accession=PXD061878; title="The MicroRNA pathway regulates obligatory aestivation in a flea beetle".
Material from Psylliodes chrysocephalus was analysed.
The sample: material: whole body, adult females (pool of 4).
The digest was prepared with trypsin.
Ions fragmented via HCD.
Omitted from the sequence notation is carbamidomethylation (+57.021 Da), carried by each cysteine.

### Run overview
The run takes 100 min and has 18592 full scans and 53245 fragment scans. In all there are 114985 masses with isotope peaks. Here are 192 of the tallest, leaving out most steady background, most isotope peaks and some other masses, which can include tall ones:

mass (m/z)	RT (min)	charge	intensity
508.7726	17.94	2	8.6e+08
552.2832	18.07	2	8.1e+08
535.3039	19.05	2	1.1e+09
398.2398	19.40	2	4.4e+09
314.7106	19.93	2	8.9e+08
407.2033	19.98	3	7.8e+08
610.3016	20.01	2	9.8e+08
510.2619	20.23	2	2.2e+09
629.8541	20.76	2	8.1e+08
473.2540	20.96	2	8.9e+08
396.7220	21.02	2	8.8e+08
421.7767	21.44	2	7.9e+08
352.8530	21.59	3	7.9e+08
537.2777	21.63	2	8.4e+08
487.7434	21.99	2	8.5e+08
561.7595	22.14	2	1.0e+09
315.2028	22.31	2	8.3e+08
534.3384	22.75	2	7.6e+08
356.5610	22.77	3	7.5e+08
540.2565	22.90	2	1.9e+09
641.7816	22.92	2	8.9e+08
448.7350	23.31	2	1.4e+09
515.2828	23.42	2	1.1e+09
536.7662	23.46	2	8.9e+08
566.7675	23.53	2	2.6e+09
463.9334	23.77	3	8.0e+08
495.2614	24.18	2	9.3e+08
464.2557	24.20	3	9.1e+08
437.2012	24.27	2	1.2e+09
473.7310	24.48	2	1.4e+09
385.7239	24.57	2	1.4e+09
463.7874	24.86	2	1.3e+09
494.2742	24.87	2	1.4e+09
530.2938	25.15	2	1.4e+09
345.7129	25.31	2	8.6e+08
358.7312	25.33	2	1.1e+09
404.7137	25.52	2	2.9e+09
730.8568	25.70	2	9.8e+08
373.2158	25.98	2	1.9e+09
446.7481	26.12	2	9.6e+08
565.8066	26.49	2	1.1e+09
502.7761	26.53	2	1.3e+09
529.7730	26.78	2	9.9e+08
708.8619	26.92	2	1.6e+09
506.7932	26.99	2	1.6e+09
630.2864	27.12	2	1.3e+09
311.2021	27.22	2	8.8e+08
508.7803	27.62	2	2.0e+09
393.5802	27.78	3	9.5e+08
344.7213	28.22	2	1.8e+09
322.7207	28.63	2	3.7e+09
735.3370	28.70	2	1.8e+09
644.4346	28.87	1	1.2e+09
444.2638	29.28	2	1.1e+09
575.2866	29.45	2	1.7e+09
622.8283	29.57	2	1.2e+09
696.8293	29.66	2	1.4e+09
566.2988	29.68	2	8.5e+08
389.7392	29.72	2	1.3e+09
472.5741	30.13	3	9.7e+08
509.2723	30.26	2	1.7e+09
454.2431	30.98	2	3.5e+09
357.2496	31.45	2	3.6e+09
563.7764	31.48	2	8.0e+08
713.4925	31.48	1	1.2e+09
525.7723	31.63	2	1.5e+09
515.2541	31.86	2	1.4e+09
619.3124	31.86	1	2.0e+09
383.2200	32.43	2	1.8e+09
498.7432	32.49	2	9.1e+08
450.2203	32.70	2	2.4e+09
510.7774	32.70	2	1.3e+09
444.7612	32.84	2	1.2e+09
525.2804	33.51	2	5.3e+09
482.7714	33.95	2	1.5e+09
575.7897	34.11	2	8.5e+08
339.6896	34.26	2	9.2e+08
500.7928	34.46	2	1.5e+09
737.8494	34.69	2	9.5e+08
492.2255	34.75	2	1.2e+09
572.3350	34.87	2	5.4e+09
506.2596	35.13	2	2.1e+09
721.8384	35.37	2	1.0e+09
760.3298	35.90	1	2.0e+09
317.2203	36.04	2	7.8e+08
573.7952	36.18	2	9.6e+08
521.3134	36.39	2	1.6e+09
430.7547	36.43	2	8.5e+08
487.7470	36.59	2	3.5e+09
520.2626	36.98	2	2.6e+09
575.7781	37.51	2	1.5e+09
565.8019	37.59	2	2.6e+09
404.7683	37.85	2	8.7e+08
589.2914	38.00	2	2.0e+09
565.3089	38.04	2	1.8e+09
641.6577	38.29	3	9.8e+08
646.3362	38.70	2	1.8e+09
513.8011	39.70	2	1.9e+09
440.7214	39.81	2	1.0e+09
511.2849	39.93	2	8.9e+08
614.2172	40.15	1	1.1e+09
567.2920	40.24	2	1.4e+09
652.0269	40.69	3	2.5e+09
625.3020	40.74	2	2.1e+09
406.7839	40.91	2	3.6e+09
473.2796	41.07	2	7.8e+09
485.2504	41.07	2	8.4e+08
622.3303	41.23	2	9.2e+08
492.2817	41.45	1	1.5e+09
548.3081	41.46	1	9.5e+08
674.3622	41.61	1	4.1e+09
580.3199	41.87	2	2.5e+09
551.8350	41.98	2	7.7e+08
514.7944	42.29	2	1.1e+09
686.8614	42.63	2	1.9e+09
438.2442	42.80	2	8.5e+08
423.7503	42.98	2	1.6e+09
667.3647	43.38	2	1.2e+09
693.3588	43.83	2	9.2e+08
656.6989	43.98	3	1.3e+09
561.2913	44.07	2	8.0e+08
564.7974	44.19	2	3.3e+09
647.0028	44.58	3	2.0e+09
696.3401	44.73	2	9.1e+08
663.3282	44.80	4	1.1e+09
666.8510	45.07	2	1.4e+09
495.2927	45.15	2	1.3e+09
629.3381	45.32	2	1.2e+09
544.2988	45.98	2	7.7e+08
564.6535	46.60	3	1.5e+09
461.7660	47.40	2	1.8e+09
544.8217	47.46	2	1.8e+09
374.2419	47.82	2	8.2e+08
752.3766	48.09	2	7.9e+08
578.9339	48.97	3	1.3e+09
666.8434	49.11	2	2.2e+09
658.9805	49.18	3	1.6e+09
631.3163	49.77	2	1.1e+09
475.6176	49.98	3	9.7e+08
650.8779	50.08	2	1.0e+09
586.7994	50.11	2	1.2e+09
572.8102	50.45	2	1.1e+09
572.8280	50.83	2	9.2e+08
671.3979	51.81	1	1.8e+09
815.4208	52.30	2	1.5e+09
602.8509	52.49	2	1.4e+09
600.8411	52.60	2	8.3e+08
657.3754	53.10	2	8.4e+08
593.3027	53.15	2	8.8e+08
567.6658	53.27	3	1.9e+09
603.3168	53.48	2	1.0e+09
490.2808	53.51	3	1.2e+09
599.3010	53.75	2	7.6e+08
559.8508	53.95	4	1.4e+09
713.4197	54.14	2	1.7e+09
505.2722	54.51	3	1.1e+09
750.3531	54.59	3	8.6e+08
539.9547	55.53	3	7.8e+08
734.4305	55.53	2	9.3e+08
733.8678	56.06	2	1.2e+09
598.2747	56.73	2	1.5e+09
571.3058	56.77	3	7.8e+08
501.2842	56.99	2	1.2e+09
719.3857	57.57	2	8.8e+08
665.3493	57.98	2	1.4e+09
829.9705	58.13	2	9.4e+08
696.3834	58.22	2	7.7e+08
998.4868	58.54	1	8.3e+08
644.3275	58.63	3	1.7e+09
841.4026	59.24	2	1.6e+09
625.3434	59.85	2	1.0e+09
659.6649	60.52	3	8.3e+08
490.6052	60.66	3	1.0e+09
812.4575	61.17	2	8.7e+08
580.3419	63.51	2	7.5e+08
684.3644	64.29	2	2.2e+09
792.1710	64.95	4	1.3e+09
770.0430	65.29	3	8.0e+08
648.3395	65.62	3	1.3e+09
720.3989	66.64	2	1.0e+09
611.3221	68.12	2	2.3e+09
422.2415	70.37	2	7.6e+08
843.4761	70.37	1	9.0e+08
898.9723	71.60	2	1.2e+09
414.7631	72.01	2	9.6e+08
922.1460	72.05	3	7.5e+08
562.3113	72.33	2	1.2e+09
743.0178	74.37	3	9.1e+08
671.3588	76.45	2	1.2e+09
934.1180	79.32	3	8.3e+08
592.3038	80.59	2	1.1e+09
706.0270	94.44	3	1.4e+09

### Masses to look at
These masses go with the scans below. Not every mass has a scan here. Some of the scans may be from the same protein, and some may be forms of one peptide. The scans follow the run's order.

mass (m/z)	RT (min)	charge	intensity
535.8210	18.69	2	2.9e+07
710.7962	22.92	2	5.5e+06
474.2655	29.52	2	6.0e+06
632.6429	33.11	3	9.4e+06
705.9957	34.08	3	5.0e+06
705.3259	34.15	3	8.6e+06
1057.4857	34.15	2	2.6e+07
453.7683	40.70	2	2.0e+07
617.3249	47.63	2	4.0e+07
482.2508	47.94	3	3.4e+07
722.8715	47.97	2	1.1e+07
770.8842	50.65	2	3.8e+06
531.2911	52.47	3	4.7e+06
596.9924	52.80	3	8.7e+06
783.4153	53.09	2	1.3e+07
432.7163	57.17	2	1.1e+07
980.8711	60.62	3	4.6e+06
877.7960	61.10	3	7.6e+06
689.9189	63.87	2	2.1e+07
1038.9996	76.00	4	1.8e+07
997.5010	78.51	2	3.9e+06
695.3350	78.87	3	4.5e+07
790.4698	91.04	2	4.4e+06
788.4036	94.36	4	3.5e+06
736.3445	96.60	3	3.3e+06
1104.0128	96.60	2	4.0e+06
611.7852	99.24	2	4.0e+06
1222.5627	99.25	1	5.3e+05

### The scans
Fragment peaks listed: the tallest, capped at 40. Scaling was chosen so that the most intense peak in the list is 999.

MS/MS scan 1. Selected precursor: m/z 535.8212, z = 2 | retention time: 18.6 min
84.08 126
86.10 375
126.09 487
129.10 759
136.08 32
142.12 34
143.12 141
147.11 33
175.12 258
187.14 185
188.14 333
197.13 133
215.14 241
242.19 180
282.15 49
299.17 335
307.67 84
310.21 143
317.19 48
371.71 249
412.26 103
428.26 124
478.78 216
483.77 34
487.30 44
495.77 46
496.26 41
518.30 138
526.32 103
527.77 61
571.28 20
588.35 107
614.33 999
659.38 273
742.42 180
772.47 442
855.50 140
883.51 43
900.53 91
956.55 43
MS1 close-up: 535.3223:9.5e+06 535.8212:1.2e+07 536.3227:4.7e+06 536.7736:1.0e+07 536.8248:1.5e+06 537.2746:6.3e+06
Fragment assignments: y1 (175.12); y5 (614.33); y5^2+ (307.67); y6 (742.42); y6^2+ (371.71); y7 (855.50); y7^2+ (428.26); y8 (956.55); y8^2+ (478.78); b2 (215.14); b2-H2O (197.13); b3-H2O (310.21); a2 (187.14); precursor-H2O^2+ (526.32); internal IK (242.19); imm(K-NH3) (84.08); imm(L/I) (86.10)
Assignment: ITIKPQVDR at M+1
ID confidence: 0.99
From: Adenosylhomocysteinase (PSYICH_LOCUS6316, A0A9P0CPD8)

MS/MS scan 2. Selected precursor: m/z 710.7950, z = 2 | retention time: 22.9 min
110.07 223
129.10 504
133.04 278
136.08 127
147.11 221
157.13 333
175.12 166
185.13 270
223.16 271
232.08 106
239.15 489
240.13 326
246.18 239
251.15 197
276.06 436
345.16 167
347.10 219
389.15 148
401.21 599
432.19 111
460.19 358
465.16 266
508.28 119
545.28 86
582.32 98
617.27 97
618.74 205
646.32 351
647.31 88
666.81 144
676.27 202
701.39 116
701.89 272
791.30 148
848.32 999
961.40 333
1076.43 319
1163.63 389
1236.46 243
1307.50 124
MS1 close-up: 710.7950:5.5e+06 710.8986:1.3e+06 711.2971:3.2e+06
Fragment assignments: y1 (175.12); y3 (401.21); y5 (676.27); y6 (791.30); y7 (848.32); y8 (961.40); y9 (1076.43); y10 (1236.46); y10^2+ (618.74); y11 (1307.50); b2 (185.13); b3 (345.16); b4 (460.19); a2 (157.13); a4 (432.19); internal AC (232.08); internal CD (276.06); internal ACD (347.10); internal CDI (389.15); imm(C(cam)) (133.04)
Assignment: IACDIGDCDPER
ID confidence: 0.99
From: Cytosol aminopeptidase domain-containing protein (PSYICH_LOCUS10985, A0A9P0D4G5)

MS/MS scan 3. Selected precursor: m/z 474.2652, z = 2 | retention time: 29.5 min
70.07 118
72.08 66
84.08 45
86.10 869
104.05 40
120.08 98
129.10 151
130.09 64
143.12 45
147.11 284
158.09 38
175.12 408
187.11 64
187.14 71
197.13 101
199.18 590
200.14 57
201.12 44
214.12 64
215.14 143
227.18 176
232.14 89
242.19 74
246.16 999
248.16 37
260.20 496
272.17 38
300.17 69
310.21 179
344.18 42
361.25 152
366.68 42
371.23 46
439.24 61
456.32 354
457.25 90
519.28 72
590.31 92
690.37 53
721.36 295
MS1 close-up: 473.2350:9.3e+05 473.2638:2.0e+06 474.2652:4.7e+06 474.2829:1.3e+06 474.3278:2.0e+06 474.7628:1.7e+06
Fragment assignments: y1 (147.11); y5 (519.28); y6 (590.31); y7 (721.36); b2 (227.18); y1-H2O (129.10); y1-NH3 (130.09); a2 (199.18); imm(K-NH3) (84.08); imm(L/I) (86.10); imm(M) (104.05)
Assignment: LIMASGLDK
ID confidence: 0.95
From: Cytosol aminopeptidase domain-containing protein (PSYICH_LOCUS10985, A0A9P0D4G5)

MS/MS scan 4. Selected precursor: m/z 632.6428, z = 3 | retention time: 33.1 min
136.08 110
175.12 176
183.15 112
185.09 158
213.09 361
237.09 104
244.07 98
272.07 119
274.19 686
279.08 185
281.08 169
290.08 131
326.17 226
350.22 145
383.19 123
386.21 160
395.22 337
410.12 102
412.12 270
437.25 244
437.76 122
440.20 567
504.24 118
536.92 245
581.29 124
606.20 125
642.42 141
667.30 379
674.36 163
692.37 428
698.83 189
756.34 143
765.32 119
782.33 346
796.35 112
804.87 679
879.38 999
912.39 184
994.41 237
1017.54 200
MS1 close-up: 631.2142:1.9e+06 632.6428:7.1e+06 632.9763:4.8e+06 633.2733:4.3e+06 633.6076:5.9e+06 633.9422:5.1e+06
Fragment assignments: y1 (175.12); y2 (274.19); y4 (504.24); y5 (667.30); y6 (782.33); y7 (879.38); y7^2+ (440.20); y8 (994.41); b3 (350.22); b4 (437.25); b7 (692.37); b8^2+ (395.22); b10 (1017.54); b7-H2O (674.36); b8-H2O^2+ (386.21); internal SP (185.09); internal DP (213.09); internal PID (326.17); internal GPID (383.19); internal PTGPID (581.29); internal PDYDD (606.20); imm(Y) (136.08)
Assignment: LVHSPTGPIDPDYDDVR
ID confidence: 0.99
From: Cytosol aminopeptidase domain-containing protein (PSYICH_LOCUS10985, A0A9P0D4G5)

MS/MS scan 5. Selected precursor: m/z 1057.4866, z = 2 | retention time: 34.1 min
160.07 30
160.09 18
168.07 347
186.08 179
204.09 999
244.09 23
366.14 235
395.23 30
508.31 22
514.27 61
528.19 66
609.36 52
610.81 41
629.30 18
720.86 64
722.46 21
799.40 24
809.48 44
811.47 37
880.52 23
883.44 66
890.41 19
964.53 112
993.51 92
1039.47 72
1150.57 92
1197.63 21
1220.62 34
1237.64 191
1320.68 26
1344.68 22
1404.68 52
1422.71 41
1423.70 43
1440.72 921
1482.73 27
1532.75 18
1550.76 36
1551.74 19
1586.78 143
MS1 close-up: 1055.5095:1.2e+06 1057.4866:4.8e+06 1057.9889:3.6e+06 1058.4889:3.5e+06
Fragment assignments: y3 (395.23); y4 (508.31); y5 (609.36); y6 (722.46); y7 (809.48); y8 (880.52); b2 (244.09); b6 (629.30); HexNAc-2H2O oxonium (168.07); HexNAc-H2O oxonium (186.08); HexNAc oxonium (204.09); HexHexNAc oxonium (366.14); Hex2HexNAc oxonium (528.19); Y1^2+ (720.86); Y0 (1237.64); Y1 (1440.72); Y1+Fuc (1586.78)
Assignment: NEN[Glycan:HexNAc2Hex2Fuc1]ASLTITFK
ID confidence: 0.90
From: MD-2-related lipid-recognition domain-containing protein (PSYICH_LOCUS7343, A0A9P0CQ94)

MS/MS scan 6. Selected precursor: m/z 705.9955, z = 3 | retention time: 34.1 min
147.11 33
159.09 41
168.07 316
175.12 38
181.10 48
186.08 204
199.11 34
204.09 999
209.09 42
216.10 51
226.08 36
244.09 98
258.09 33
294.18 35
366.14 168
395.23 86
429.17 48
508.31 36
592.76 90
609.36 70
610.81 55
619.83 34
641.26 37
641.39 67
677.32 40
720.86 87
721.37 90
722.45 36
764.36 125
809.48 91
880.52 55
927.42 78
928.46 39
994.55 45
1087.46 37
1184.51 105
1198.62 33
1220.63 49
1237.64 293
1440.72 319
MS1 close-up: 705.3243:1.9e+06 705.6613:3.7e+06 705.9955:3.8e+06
Fragment assignments: y1 (147.11); y2 (294.18); y3 (395.23); y4 (508.31); y5 (609.36); y7 (809.48); y8 (880.52); y9 (994.55); b2 (244.09); b4 (429.17); b2-H2O (226.08); a2 (216.10); HexNAc-2H2O oxonium (168.07); HexNAc-H2O oxonium (186.08); HexNAc oxonium (204.09); HexHexNAc oxonium (366.14); Y1^2+ (720.86); Y0 (1237.64); Y1 (1440.72); Y1^2+ M+1 (721.37)
Assignment: NENASLTITFK, glycosylated (about 876 Da of glycan, composition uncertain), taking the precursor as the M+2 isotope peak
ID confidence: 0.90
From: MD-2-related lipid-recognition domain-containing protein (PSYICH_LOCUS7343, A0A9P0CQ94)

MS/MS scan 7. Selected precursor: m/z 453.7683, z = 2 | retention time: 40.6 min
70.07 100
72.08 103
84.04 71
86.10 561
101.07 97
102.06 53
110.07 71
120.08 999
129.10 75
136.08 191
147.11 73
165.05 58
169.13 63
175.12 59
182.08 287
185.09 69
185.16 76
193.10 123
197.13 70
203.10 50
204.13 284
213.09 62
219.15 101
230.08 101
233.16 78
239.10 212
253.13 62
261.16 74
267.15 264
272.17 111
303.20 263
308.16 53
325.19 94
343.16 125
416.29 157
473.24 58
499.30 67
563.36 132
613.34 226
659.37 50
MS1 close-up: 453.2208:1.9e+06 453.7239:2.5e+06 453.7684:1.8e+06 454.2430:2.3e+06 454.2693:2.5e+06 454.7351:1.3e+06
Fragment assignments: y1 (147.11); y2 (204.13); y3 (303.20); y4 (416.29); y5 (563.36); y1-H2O (129.10); b2-H2O (213.09); b4-H2O (473.24); a1 (102.06); a2 (203.10); internal LF-CO (233.16); internal LF (261.16); imm(V) (72.08); imm(E-H2O) (84.04); imm(L/I) (86.10); imm(F) (120.08)
Assignment: ETLFIVGK
ID confidence: 0.99
From: Cytosol aminopeptidase domain-containing protein (PSYICH_LOCUS10985, A0A9P0D4G5)

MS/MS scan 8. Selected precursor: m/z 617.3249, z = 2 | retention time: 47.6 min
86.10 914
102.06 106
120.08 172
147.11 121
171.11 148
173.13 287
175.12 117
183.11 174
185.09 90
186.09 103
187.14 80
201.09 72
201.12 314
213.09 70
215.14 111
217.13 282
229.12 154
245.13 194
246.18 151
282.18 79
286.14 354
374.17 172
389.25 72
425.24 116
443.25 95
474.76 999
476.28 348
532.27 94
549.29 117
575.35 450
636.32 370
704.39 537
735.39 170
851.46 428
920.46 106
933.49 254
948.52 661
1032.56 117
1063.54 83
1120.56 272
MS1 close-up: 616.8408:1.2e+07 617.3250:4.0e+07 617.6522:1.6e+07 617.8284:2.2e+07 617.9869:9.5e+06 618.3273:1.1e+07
Fragment assignments: y1 (175.12); y3 (389.25); y4 (476.28); y5 (575.35); y6 (704.39); y7 (851.46); y8 (948.52); y8^2+ (474.76); y9 (1063.54); y9^2+ (532.27); y10 (1120.56); b2 (171.11); b3 (286.14); internal DP-CO (185.09); internal TI-CO (187.14); internal DP (213.09); internal TI (215.14); internal PF-CO (217.13); internal PF (245.13); internal PFE (374.17); imm(L/I) (86.10); imm(E) (102.06); imm(F) (120.08)
Assignment: IGDPFEVSTIR
ID confidence: 0.99
From: Cytosol aminopeptidase domain-containing protein (PSYICH_LOCUS10985, A0A9P0D4G5)
Apparently also in the isolation window: IDITLSSAEGQVSSTDVK (3+, m/z 617.32): y1 (147.11); b2 (229.12); y2 (246.18); b4 (443.25); y5 (549.29); y6 (636.32); y7 (735.39); y9 (920.46)

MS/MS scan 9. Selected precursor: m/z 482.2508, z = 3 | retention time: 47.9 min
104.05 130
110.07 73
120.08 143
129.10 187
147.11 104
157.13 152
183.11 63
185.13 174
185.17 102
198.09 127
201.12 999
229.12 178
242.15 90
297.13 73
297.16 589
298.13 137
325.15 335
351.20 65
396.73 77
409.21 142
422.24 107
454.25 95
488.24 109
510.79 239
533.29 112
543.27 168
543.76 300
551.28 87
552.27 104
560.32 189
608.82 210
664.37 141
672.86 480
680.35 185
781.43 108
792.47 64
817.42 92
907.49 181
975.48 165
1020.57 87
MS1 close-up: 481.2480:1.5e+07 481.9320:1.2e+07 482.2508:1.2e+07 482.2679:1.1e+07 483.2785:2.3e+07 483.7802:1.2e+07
Fragment assignments: y4 (533.29); y5 (680.35); y6 (817.42); y6^2+ (409.21); y8 (975.48); y8^2+ (488.24); y9^2+ (552.27); y10^2+ (608.82); b2 (229.12); y9-H2O^2+ (543.27); y9-NH3^2+ (543.76); a2 (201.12); internal IQ (242.15); imm(M) (104.05); imm(H) (110.07); imm(F) (120.08)
Assignment: DIIQSAHFLNMR
ID confidence: 0.99
From: Adenosylhomocysteinase (PSYICH_LOCUS6316, A0A9P0CPD8)

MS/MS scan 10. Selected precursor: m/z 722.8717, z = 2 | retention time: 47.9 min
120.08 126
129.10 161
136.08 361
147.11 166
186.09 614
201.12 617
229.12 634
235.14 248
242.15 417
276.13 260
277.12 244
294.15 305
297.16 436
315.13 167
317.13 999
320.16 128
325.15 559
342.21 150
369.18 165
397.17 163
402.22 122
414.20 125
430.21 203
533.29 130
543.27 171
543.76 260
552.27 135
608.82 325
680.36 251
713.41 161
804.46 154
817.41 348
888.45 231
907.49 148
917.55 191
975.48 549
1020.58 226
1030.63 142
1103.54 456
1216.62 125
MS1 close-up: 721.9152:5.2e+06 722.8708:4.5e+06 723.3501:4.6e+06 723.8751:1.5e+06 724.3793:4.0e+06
The same neutral mass as scan 9, at another charge and at about the same time. Recurring here: scan 9's b2, y4, y5, y6, y8, y9^2+ and y10^2+.
Fragment assignments: y4 (533.29); y5 (680.36); y6 (817.41); y7 (888.45); y8 (975.48); y9 (1103.54); y9^2+ (552.27); y10 (1216.62); y10^2+ (608.82); b2 (229.12); y9-H2O^2+ (543.27); y9-NH3^2+ (543.76); a2 (201.12); imm(F) (120.08)
Assignment: DIIQSAHFLNMR
ID confidence: 0.99
From: Adenosylhomocysteinase (PSYICH_LOCUS6316, A0A9P0CPD8)

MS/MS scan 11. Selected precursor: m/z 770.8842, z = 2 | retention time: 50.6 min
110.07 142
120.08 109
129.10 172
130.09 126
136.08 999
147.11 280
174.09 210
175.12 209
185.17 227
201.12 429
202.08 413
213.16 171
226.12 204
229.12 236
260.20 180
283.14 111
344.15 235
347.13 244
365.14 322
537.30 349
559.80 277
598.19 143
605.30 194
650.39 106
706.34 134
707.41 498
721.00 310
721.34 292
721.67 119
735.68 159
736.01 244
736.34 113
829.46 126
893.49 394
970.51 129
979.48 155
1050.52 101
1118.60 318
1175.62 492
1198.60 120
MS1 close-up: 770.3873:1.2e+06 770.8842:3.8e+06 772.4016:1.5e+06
Fragment assignments: y1 (147.11); y2 (260.20); y5 (537.30); y6 (650.39); y7 (707.41); y8 (893.49); y10 (1118.60); y10^2+ (559.80); y11 (1175.62); b2 (202.08); b3 (365.14); y1-H2O (129.10); y1-NH3 (130.09); b3-H2O (347.13); a2 (174.09); internal PQ (226.12); internal GPQ (283.14); imm(Y) (136.08)
Assignment: NSYGPQWGIGGYIK at M+1
ID confidence: 0.99
From: Uncharacterized protein (PSYICH_LOCUS7615, A0A9P0CVT3)

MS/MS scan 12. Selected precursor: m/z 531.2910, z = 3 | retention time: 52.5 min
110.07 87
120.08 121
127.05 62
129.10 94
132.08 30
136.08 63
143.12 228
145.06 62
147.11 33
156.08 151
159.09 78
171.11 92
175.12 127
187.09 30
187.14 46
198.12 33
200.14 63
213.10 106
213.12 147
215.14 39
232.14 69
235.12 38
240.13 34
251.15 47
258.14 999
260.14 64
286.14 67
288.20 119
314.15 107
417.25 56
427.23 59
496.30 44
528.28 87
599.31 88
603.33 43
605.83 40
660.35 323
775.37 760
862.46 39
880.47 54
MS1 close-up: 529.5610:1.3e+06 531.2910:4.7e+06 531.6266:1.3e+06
Fragment assignments: y1 (156.08); y2 (213.10); y3 (314.15); y4 (427.23); y5 (528.28); y6 (599.31); y11^2+ (605.83); b2 (171.11); b5^2+ (260.14); b8 (880.47); b8-H2O (862.46); a2 (143.12); imm(H) (110.07); imm(F) (120.08)
Assignment: AVNPHLFTIATLTGH
ID confidence: 0.99
From: Cytosol aminopeptidase domain-containing protein (PSYICH_LOCUS10985, A0A9P0D4G5)

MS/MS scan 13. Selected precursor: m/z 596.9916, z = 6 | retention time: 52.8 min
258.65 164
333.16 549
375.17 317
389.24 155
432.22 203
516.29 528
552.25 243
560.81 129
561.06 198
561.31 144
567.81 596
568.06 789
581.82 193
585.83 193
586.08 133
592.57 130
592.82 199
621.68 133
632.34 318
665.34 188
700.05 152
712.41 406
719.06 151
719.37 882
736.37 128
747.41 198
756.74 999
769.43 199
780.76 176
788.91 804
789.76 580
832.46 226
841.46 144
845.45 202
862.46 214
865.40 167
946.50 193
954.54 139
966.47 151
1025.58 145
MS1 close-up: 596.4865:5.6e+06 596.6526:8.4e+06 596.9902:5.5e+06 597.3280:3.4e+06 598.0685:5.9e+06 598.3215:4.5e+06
Fragment assignments: nothing assigned
Assignment: no peptide assigned

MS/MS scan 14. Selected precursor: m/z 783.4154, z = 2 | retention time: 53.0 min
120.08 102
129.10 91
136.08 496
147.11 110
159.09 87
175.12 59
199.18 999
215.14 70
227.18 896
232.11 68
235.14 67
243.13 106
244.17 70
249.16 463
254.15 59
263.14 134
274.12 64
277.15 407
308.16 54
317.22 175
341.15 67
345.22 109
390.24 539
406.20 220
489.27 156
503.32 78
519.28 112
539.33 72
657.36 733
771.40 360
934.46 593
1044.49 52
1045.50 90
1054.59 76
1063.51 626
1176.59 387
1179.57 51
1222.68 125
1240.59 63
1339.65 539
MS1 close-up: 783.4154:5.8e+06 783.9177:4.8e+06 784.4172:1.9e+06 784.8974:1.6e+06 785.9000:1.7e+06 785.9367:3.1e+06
Fragment assignments: y1 (147.11); y3 (317.22); y5 (489.27); y7 (657.36); y8 (771.40); y9 (934.46); y10 (1063.51); y11 (1176.59); y12 (1339.65); b2 (227.18); b3 (390.24); b4 (503.32); y1-H2O (129.10); y10-H2O (1045.50); a2 (199.18); internal LE-CO (215.14); internal LE (243.13); internal IY-CO (249.16); internal IY (277.15); internal PAGN[Deamidated] (341.15); internal YLE (406.20); internal IYLE (519.28); imm(Y) (136.08)
Assignment: IIYLEYNPAGN[Deamidated]GIK
ID confidence: 0.98
From: Cytosol aminopeptidase domain-containing protein (PSYICH_LOCUS10985, A0A9P0D4G5)

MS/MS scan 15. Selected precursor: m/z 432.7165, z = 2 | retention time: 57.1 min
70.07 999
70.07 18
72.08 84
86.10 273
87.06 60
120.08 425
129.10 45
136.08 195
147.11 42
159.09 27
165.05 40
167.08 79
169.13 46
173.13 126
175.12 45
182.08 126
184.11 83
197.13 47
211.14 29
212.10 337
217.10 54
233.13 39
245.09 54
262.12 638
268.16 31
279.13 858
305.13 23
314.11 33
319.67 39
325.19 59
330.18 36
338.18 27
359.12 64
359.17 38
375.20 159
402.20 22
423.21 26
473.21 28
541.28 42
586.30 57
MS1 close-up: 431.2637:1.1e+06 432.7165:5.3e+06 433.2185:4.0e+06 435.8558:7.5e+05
Fragment assignments: y1 (182.08); y2 (279.13); b2 (262.12); b3 (375.20); b5 (586.30); y4-NH3 (473.21); b2-NH3 (245.09); internal PN-CO (184.11); internal LP (211.14); internal PN (212.10); internal NLP (325.19); imm(P) (70.07); imm(L/I) (86.10); imm(N) (87.06); imm(F) (120.08); imm(Y) (136.08)
Assignment: FNLPNPY
ID confidence: 0.85
From: MD-2-related lipid-recognition domain-containing protein (PSYICH_LOCUS7343, A0A9P0CQ94)

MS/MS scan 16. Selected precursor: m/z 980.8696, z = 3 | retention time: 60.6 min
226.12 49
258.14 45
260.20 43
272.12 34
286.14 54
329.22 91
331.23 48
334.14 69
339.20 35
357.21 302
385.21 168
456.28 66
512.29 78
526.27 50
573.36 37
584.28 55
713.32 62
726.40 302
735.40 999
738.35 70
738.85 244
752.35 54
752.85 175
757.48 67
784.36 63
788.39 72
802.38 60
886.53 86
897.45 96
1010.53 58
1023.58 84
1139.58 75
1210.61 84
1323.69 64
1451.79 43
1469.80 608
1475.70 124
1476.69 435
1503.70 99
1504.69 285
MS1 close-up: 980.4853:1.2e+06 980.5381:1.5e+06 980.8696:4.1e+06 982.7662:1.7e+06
Fragment assignments: nothing assigned
Assignment: not identified

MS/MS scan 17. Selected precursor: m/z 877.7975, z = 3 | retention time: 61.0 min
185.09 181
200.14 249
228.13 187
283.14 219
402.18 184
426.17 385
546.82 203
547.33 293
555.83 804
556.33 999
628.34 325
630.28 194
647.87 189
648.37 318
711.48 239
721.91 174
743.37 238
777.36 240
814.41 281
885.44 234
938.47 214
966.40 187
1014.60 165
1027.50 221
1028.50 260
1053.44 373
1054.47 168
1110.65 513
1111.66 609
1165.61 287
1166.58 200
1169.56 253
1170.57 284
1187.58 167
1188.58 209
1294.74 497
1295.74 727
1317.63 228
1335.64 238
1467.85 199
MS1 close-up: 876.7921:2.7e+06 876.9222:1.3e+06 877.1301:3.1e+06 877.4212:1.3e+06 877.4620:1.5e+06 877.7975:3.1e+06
Fragment assignments: y7 (711.48); y12 (1110.65); y12^2+ (555.83); y14 (1294.74); y14^2+ (647.87); b3 (402.18); b5 (630.28); b6 (743.37); b7 (814.41); b8 (885.44); b12 (1187.58); y2-H2O (200.14); y12-H2O^2+ (546.82); b12-H2O (1169.56); y12-H2O^2+ M+1 (547.33); y12^2+ M+1 (556.33); y14^2+ M+1 (648.37); y12 M+1 (1111.66); b12-H2O M+1 (1170.57); b12 M+1 (1188.58); y14 M+1 (1295.74)
Assignment: YTHIDIAASGGTFPSPGTGSPVLALAK at M+3
ID confidence: 0.90
From: Cytosol aminopeptidase domain-containing protein (PSYICH_LOCUS10985, A0A9P0D4G5)

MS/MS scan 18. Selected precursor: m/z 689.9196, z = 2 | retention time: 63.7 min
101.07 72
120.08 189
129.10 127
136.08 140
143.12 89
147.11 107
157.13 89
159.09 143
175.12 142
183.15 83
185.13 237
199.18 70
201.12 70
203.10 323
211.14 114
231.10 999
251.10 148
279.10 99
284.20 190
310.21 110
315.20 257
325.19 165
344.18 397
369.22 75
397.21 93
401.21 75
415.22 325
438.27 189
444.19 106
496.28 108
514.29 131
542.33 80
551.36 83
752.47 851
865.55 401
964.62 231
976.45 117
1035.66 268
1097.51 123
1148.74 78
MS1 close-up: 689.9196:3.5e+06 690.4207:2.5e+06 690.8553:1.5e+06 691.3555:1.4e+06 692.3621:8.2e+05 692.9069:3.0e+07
Fragment assignments: y1 (147.11); y3 (315.20); y5 (542.33); y7 (752.47); y8 (865.55); y9 (964.62); y10 (1035.66); y11 (1148.74); b2 (231.10); b3 (344.18); b4 (415.22); b5 (514.29); y1-H2O (129.10); y2-NH3 (201.12); b4-H2O (397.21); b5-H2O (496.28); a2 (203.10); internal IA-CO (157.13); internal LP-CO (183.15); internal IA (185.13); internal LP (211.14); internal IAV (284.20); internal VLP (310.21); internal PIN (325.19); internal LPIN (438.27)
Assignment: TEIAVLPINLPAK
ID confidence: 0.99
From: Cytosol aminopeptidase domain-containing protein (PSYICH_LOCUS10985, A0A9P0D4G5)

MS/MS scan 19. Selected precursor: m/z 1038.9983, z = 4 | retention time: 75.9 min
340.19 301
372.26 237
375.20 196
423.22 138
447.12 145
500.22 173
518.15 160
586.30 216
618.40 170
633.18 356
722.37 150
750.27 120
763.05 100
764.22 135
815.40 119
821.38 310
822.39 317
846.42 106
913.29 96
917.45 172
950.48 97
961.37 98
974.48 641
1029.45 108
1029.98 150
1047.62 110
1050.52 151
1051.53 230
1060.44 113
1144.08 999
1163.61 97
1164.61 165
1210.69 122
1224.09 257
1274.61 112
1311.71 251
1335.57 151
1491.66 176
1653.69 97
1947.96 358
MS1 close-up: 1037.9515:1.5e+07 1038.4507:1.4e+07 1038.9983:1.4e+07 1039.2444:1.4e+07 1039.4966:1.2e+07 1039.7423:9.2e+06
Fragment assignments: y3 (372.26); y5 (618.40); y9 (1047.62); y10 (1210.69); y16 (1947.96); y16^2+ (974.48); y19^2+ (1144.08); y19^3+ (763.05); y20^2+ (1224.09); y21^2+ (1274.61); b3 (375.20); b5 (586.30); b7 (846.42); b8 (917.45); b11 (1335.57); b13 (1491.66); internal PLE (340.19); internal CPLE (500.22); internal PYACEE (750.27)
Assignment: FNLPNPYACEEVGLTCPLEPDCTYTYTNTIFVKPK at M+1
ID confidence: 0.90
From: MD-2-related lipid-recognition domain-containing protein (PSYICH_LOCUS7343, A0A9P0CQ94)

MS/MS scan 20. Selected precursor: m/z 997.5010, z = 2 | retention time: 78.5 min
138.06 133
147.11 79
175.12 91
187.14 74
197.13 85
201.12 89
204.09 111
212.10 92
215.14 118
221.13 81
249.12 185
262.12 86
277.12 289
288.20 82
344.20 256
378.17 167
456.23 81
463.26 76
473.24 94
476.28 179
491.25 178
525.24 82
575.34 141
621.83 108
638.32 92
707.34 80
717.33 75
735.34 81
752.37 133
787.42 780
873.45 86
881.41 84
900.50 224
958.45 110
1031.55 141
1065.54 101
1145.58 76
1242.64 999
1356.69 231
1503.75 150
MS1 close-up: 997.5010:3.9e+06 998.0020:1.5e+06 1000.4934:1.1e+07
Fragment assignments: y1 (147.11); y4 (476.28); y5 (575.34); y7 (787.42); y8 (900.50); y9 (1031.55); y10 (1145.58); y11 (1242.64); y11^2+ (621.83); y12 (1356.69); y13 (1503.75); b2 (215.14); b4 (491.25); b5 (638.32); b6 (752.37); b2-H2O (197.13); b3-H2O (344.20); b4-H2O (473.24); b6-NH3 (735.34); a2 (187.14); a4 (463.26); internal SL (201.12); internal NP (212.10); internal TF-CO (221.13); internal TF (249.12); internal FN (262.12); internal FE (277.12); internal TFE (378.17); internal PNML (456.23); internal TFEF (525.24)
Assignment: LTFEFNPNMLPDVSLEK
ID confidence: 0.99
From: Ku70/Ku80 N-terminal alpha/beta domain-containing protein (PSYICH_LOCUS5720, A0A9P0CKB5)

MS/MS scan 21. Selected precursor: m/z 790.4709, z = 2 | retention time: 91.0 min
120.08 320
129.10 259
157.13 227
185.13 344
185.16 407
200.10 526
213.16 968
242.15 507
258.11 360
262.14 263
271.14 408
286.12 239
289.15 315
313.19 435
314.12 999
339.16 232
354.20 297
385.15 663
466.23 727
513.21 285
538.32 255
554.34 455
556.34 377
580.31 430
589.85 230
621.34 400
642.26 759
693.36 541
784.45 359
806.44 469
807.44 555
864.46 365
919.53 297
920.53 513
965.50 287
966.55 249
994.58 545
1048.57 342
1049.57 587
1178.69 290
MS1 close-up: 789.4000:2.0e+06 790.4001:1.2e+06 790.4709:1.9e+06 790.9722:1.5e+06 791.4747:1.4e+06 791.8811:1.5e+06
Fragment assignments: y3 (289.15); b2 (213.16); b5 (556.34); b7 (784.45); b9 (994.58); b11 (1178.69); y3-H2O (271.14); b5-H2O (538.32); a2 (185.16); internal ALQ (313.19)
Assignment: VLITEIDPIIALQAA
ID confidence: 0.90
From: Adenosylhomocysteinase (PSYICH_LOCUS6316, A0A9P0CPD8)

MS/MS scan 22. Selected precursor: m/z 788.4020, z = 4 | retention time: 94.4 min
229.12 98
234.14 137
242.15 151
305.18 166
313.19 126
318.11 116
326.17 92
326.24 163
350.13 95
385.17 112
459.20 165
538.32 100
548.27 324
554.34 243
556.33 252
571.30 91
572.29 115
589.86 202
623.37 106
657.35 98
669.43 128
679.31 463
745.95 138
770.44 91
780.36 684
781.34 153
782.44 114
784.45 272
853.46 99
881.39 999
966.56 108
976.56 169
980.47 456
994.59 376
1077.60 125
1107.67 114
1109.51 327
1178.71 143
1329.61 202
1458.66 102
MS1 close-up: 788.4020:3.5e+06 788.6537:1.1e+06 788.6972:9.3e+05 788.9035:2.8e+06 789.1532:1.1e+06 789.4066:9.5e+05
Against scan 21, this peptide measures about 1570.65 Da heavier. Recurring here: that scan's b5, b7, b9 and b11.
Fragment assignments: y2 (234.14); y3 (305.18); y5 (548.27); y6 (679.31); y7 (780.36); y8 (881.39); y9 (980.47); y10 (1109.51); y12 (1329.61); y13 (1458.66); b3 (326.24); b5 (556.33); b7 (784.45); b9 (994.59); b10 (1107.67); b11 (1178.71); b5-H2O (538.32); b9-H2O (976.56); internal ID (229.12); internal LQ (242.15); internal ALQ (313.19); internal MEG (318.11); internal IDP (326.17); internal EGY (350.13)
Assignment: VLITEIDPIIALQAAMEGYEVTTMNEASK
ID confidence: 0.99
From: Adenosylhomocysteinase (PSYICH_LOCUS6316, A0A9P0CPD8)

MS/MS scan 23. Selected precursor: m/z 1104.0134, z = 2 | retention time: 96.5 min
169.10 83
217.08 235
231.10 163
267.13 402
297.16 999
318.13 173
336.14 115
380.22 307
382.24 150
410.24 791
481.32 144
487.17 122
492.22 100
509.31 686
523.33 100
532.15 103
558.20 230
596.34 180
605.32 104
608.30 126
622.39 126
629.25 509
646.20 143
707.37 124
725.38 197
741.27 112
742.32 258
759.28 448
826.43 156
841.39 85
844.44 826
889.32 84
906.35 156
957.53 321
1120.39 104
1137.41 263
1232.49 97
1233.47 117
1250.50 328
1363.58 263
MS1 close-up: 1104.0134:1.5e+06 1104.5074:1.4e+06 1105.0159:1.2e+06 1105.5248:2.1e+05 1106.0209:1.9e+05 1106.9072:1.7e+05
Fragment assignments: y3 (336.14); y8 (844.44); y9 (957.53); b5 (532.15); b6 (646.20); b7 (759.28); b8 (906.35); b10 (1137.41); b11 (1250.50); b12 (1363.58); y2-H2O (231.10); y3-H2O (318.13); y8-H2O (826.43); b7-H2O (741.27); b8-NH3 (889.32); b10-NH3 (1120.39); b11-H2O (1232.49); b11-NH3 (1233.47); internal PAQ (297.16); internal IPAQ (410.24); internal PAQIV (509.31); internal PAQIVS (596.34)
Assignment: DDDGENIFCAIIPAQIVSET
ID confidence: 0.90
From: MD-2-related lipid-recognition domain-containing protein (PSYICH_LOCUS7343, A0A9P0CQ94)

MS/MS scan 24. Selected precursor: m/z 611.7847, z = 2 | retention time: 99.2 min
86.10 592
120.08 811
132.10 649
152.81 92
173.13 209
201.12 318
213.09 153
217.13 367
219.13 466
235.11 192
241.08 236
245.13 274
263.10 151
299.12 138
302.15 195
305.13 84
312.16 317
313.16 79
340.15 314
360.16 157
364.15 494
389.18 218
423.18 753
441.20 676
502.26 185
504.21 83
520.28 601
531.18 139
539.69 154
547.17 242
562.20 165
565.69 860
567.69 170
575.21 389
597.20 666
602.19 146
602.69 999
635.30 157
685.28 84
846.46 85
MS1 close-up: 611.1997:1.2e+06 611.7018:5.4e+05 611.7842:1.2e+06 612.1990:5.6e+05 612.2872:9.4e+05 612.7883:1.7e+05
Fragment assignments: y1 (132.10); y2 (219.13); y5 (520.28); y6 (635.30); b2 (241.08); b3 (340.15); b4 (441.20); y2-H2O (201.12); y5-H2O (502.26); b4-H2O (423.18); b6-H2O (685.28); a2 (213.09); a3 (312.16); internal PF-CO (217.13); internal FD-CO (235.11); internal PF (245.13); internal FD (263.10); internal PFG (302.15); internal FDP (360.16); internal TFD (364.15); internal PFGS (389.18); imm(L/I) (86.10); imm(F) (120.08)
Assignment: [Gln->pyro-Glu]-QEVTFDPFGSL
ID confidence: 0.99
From: ENTH domain-containing protein (PSYICH_LOCUS865, A0A9P0G6V6)

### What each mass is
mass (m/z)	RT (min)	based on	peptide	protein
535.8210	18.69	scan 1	ITIKPQVDR at M+1	Adenosylhomocysteinase (A0A9P0CPD8)
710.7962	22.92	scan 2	IACDIGDCDPER	Cytosol aminopeptidase domain-containing protein (A0A9P0D4G5)
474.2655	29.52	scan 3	LIMASGLDK	Cytosol aminopeptidase domain-containing protein (A0A9P0D4G5)
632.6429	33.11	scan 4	LVHSPTGPIDPDYDDVR	Cytosol aminopeptidase domain-containing protein (A0A9P0D4G5)
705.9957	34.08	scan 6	NENASLTITFK, glycosylated (about 876 Da of glycan, composition uncertain), taking the precursor as the M+2 isotope peak	MD-2-related lipid-recognition domain-containing protein (A0A9P0CQ94)
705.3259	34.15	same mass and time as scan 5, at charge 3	NEN[Glycan:HexNAc2Hex2Fuc1]ASLTITFK	MD-2-related lipid-recognition domain-containing protein (A0A9P0CQ94)
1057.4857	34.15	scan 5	NEN[Glycan:HexNAc2Hex2Fuc1]ASLTITFK	MD-2-related lipid-recognition domain-containing protein (A0A9P0CQ94)
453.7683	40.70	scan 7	ETLFIVGK	Cytosol aminopeptidase domain-containing protein (A0A9P0D4G5)
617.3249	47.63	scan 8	IGDPFEVSTIR	Cytosol aminopeptidase domain-containing protein (A0A9P0D4G5)
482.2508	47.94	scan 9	DIIQSAHFLNMR	Adenosylhomocysteinase (A0A9P0CPD8)
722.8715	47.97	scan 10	DIIQSAHFLNMR	Adenosylhomocysteinase (A0A9P0CPD8)
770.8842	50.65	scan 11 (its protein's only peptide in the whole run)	NSYGPQWGIGGYIK at M+1	Uncharacterized protein (A0A9P0CVT3) (rests on one peptide)
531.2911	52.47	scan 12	AVNPHLFTIATLTGH	Cytosol aminopeptidase domain-containing protein (A0A9P0D4G5)
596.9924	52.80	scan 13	unlabelled	-
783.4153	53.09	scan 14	IIYLEYNPAGN[Deamidated]GIK	Cytosol aminopeptidase domain-containing protein (A0A9P0D4G5)
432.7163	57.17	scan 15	FNLPNPY	MD-2-related lipid-recognition domain-containing protein (A0A9P0CQ94)
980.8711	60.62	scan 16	unlabelled	-
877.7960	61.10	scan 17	YTHIDIAASGGTFPSPGTGSPVLALAK at M+3	Cytosol aminopeptidase domain-containing protein (A0A9P0D4G5)
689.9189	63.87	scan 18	TEIAVLPINLPAK	Cytosol aminopeptidase domain-containing protein (A0A9P0D4G5)
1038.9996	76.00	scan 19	FNLPNPYACEEVGLTCPLEPDCTYTYTNTIFVKPK at M+1	MD-2-related lipid-recognition domain-containing protein (A0A9P0CQ94)
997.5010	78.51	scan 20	LTFEFNPNMLPDVSLEK	Ku70/Ku80 N-terminal alpha/beta domain-containing protein (A0A9P0CKB5)
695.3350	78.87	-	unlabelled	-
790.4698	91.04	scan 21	VLITEIDPIIALQAA	Adenosylhomocysteinase (A0A9P0CPD8)
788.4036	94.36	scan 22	VLITEIDPIIALQAAMEGYEVTTMNEASK	Adenosylhomocysteinase (A0A9P0CPD8)
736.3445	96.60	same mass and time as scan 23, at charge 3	DDDGENIFCAIIPAQIVSET	MD-2-related lipid-recognition domain-containing protein (A0A9P0CQ94)
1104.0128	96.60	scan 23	DDDGENIFCAIIPAQIVSET	MD-2-related lipid-recognition domain-containing protein (A0A9P0CQ94)
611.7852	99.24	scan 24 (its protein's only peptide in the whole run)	[Gln->pyro-Glu]-QEVTFDPFGSL	ENTH domain-containing protein (A0A9P0G6V6) (rests on one peptide)
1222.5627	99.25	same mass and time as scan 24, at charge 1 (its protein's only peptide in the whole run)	[Gln->pyro-Glu]-QEVTFDPFGSL	ENTH domain-containing protein (A0A9P0G6V6) (rests on one peptide)

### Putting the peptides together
- Scans 1, 9, 10, 21 and 22: 4 peptides of Adenosylhomocysteinase (PSYICH_LOCUS6316, A0A9P0CPD8). These scans cover residues 241-269, 282-293 and 321-329 of its 434 residues.
- Scans 2, 3, 4, 7, 8, 12, 14, 17 and 18: 9 peptides of Cytosol aminopeptidase domain-containing protein (PSYICH_LOCUS10985, A0A9P0D4G5). These scans cover residues 126-138, 140-156, 248-259, 313-334, 438-452, 486-496, 534-542 and 553-579 of its 583 residues.
- Scans 5, 6, 15, 19 and 23: 4 peptides of MD-2-related lipid-recognition domain-containing protein (PSYICH_LOCUS7343, A0A9P0CQ94). These scans cover residues 56-66, 89-123 and 137-156 of its 159 residues.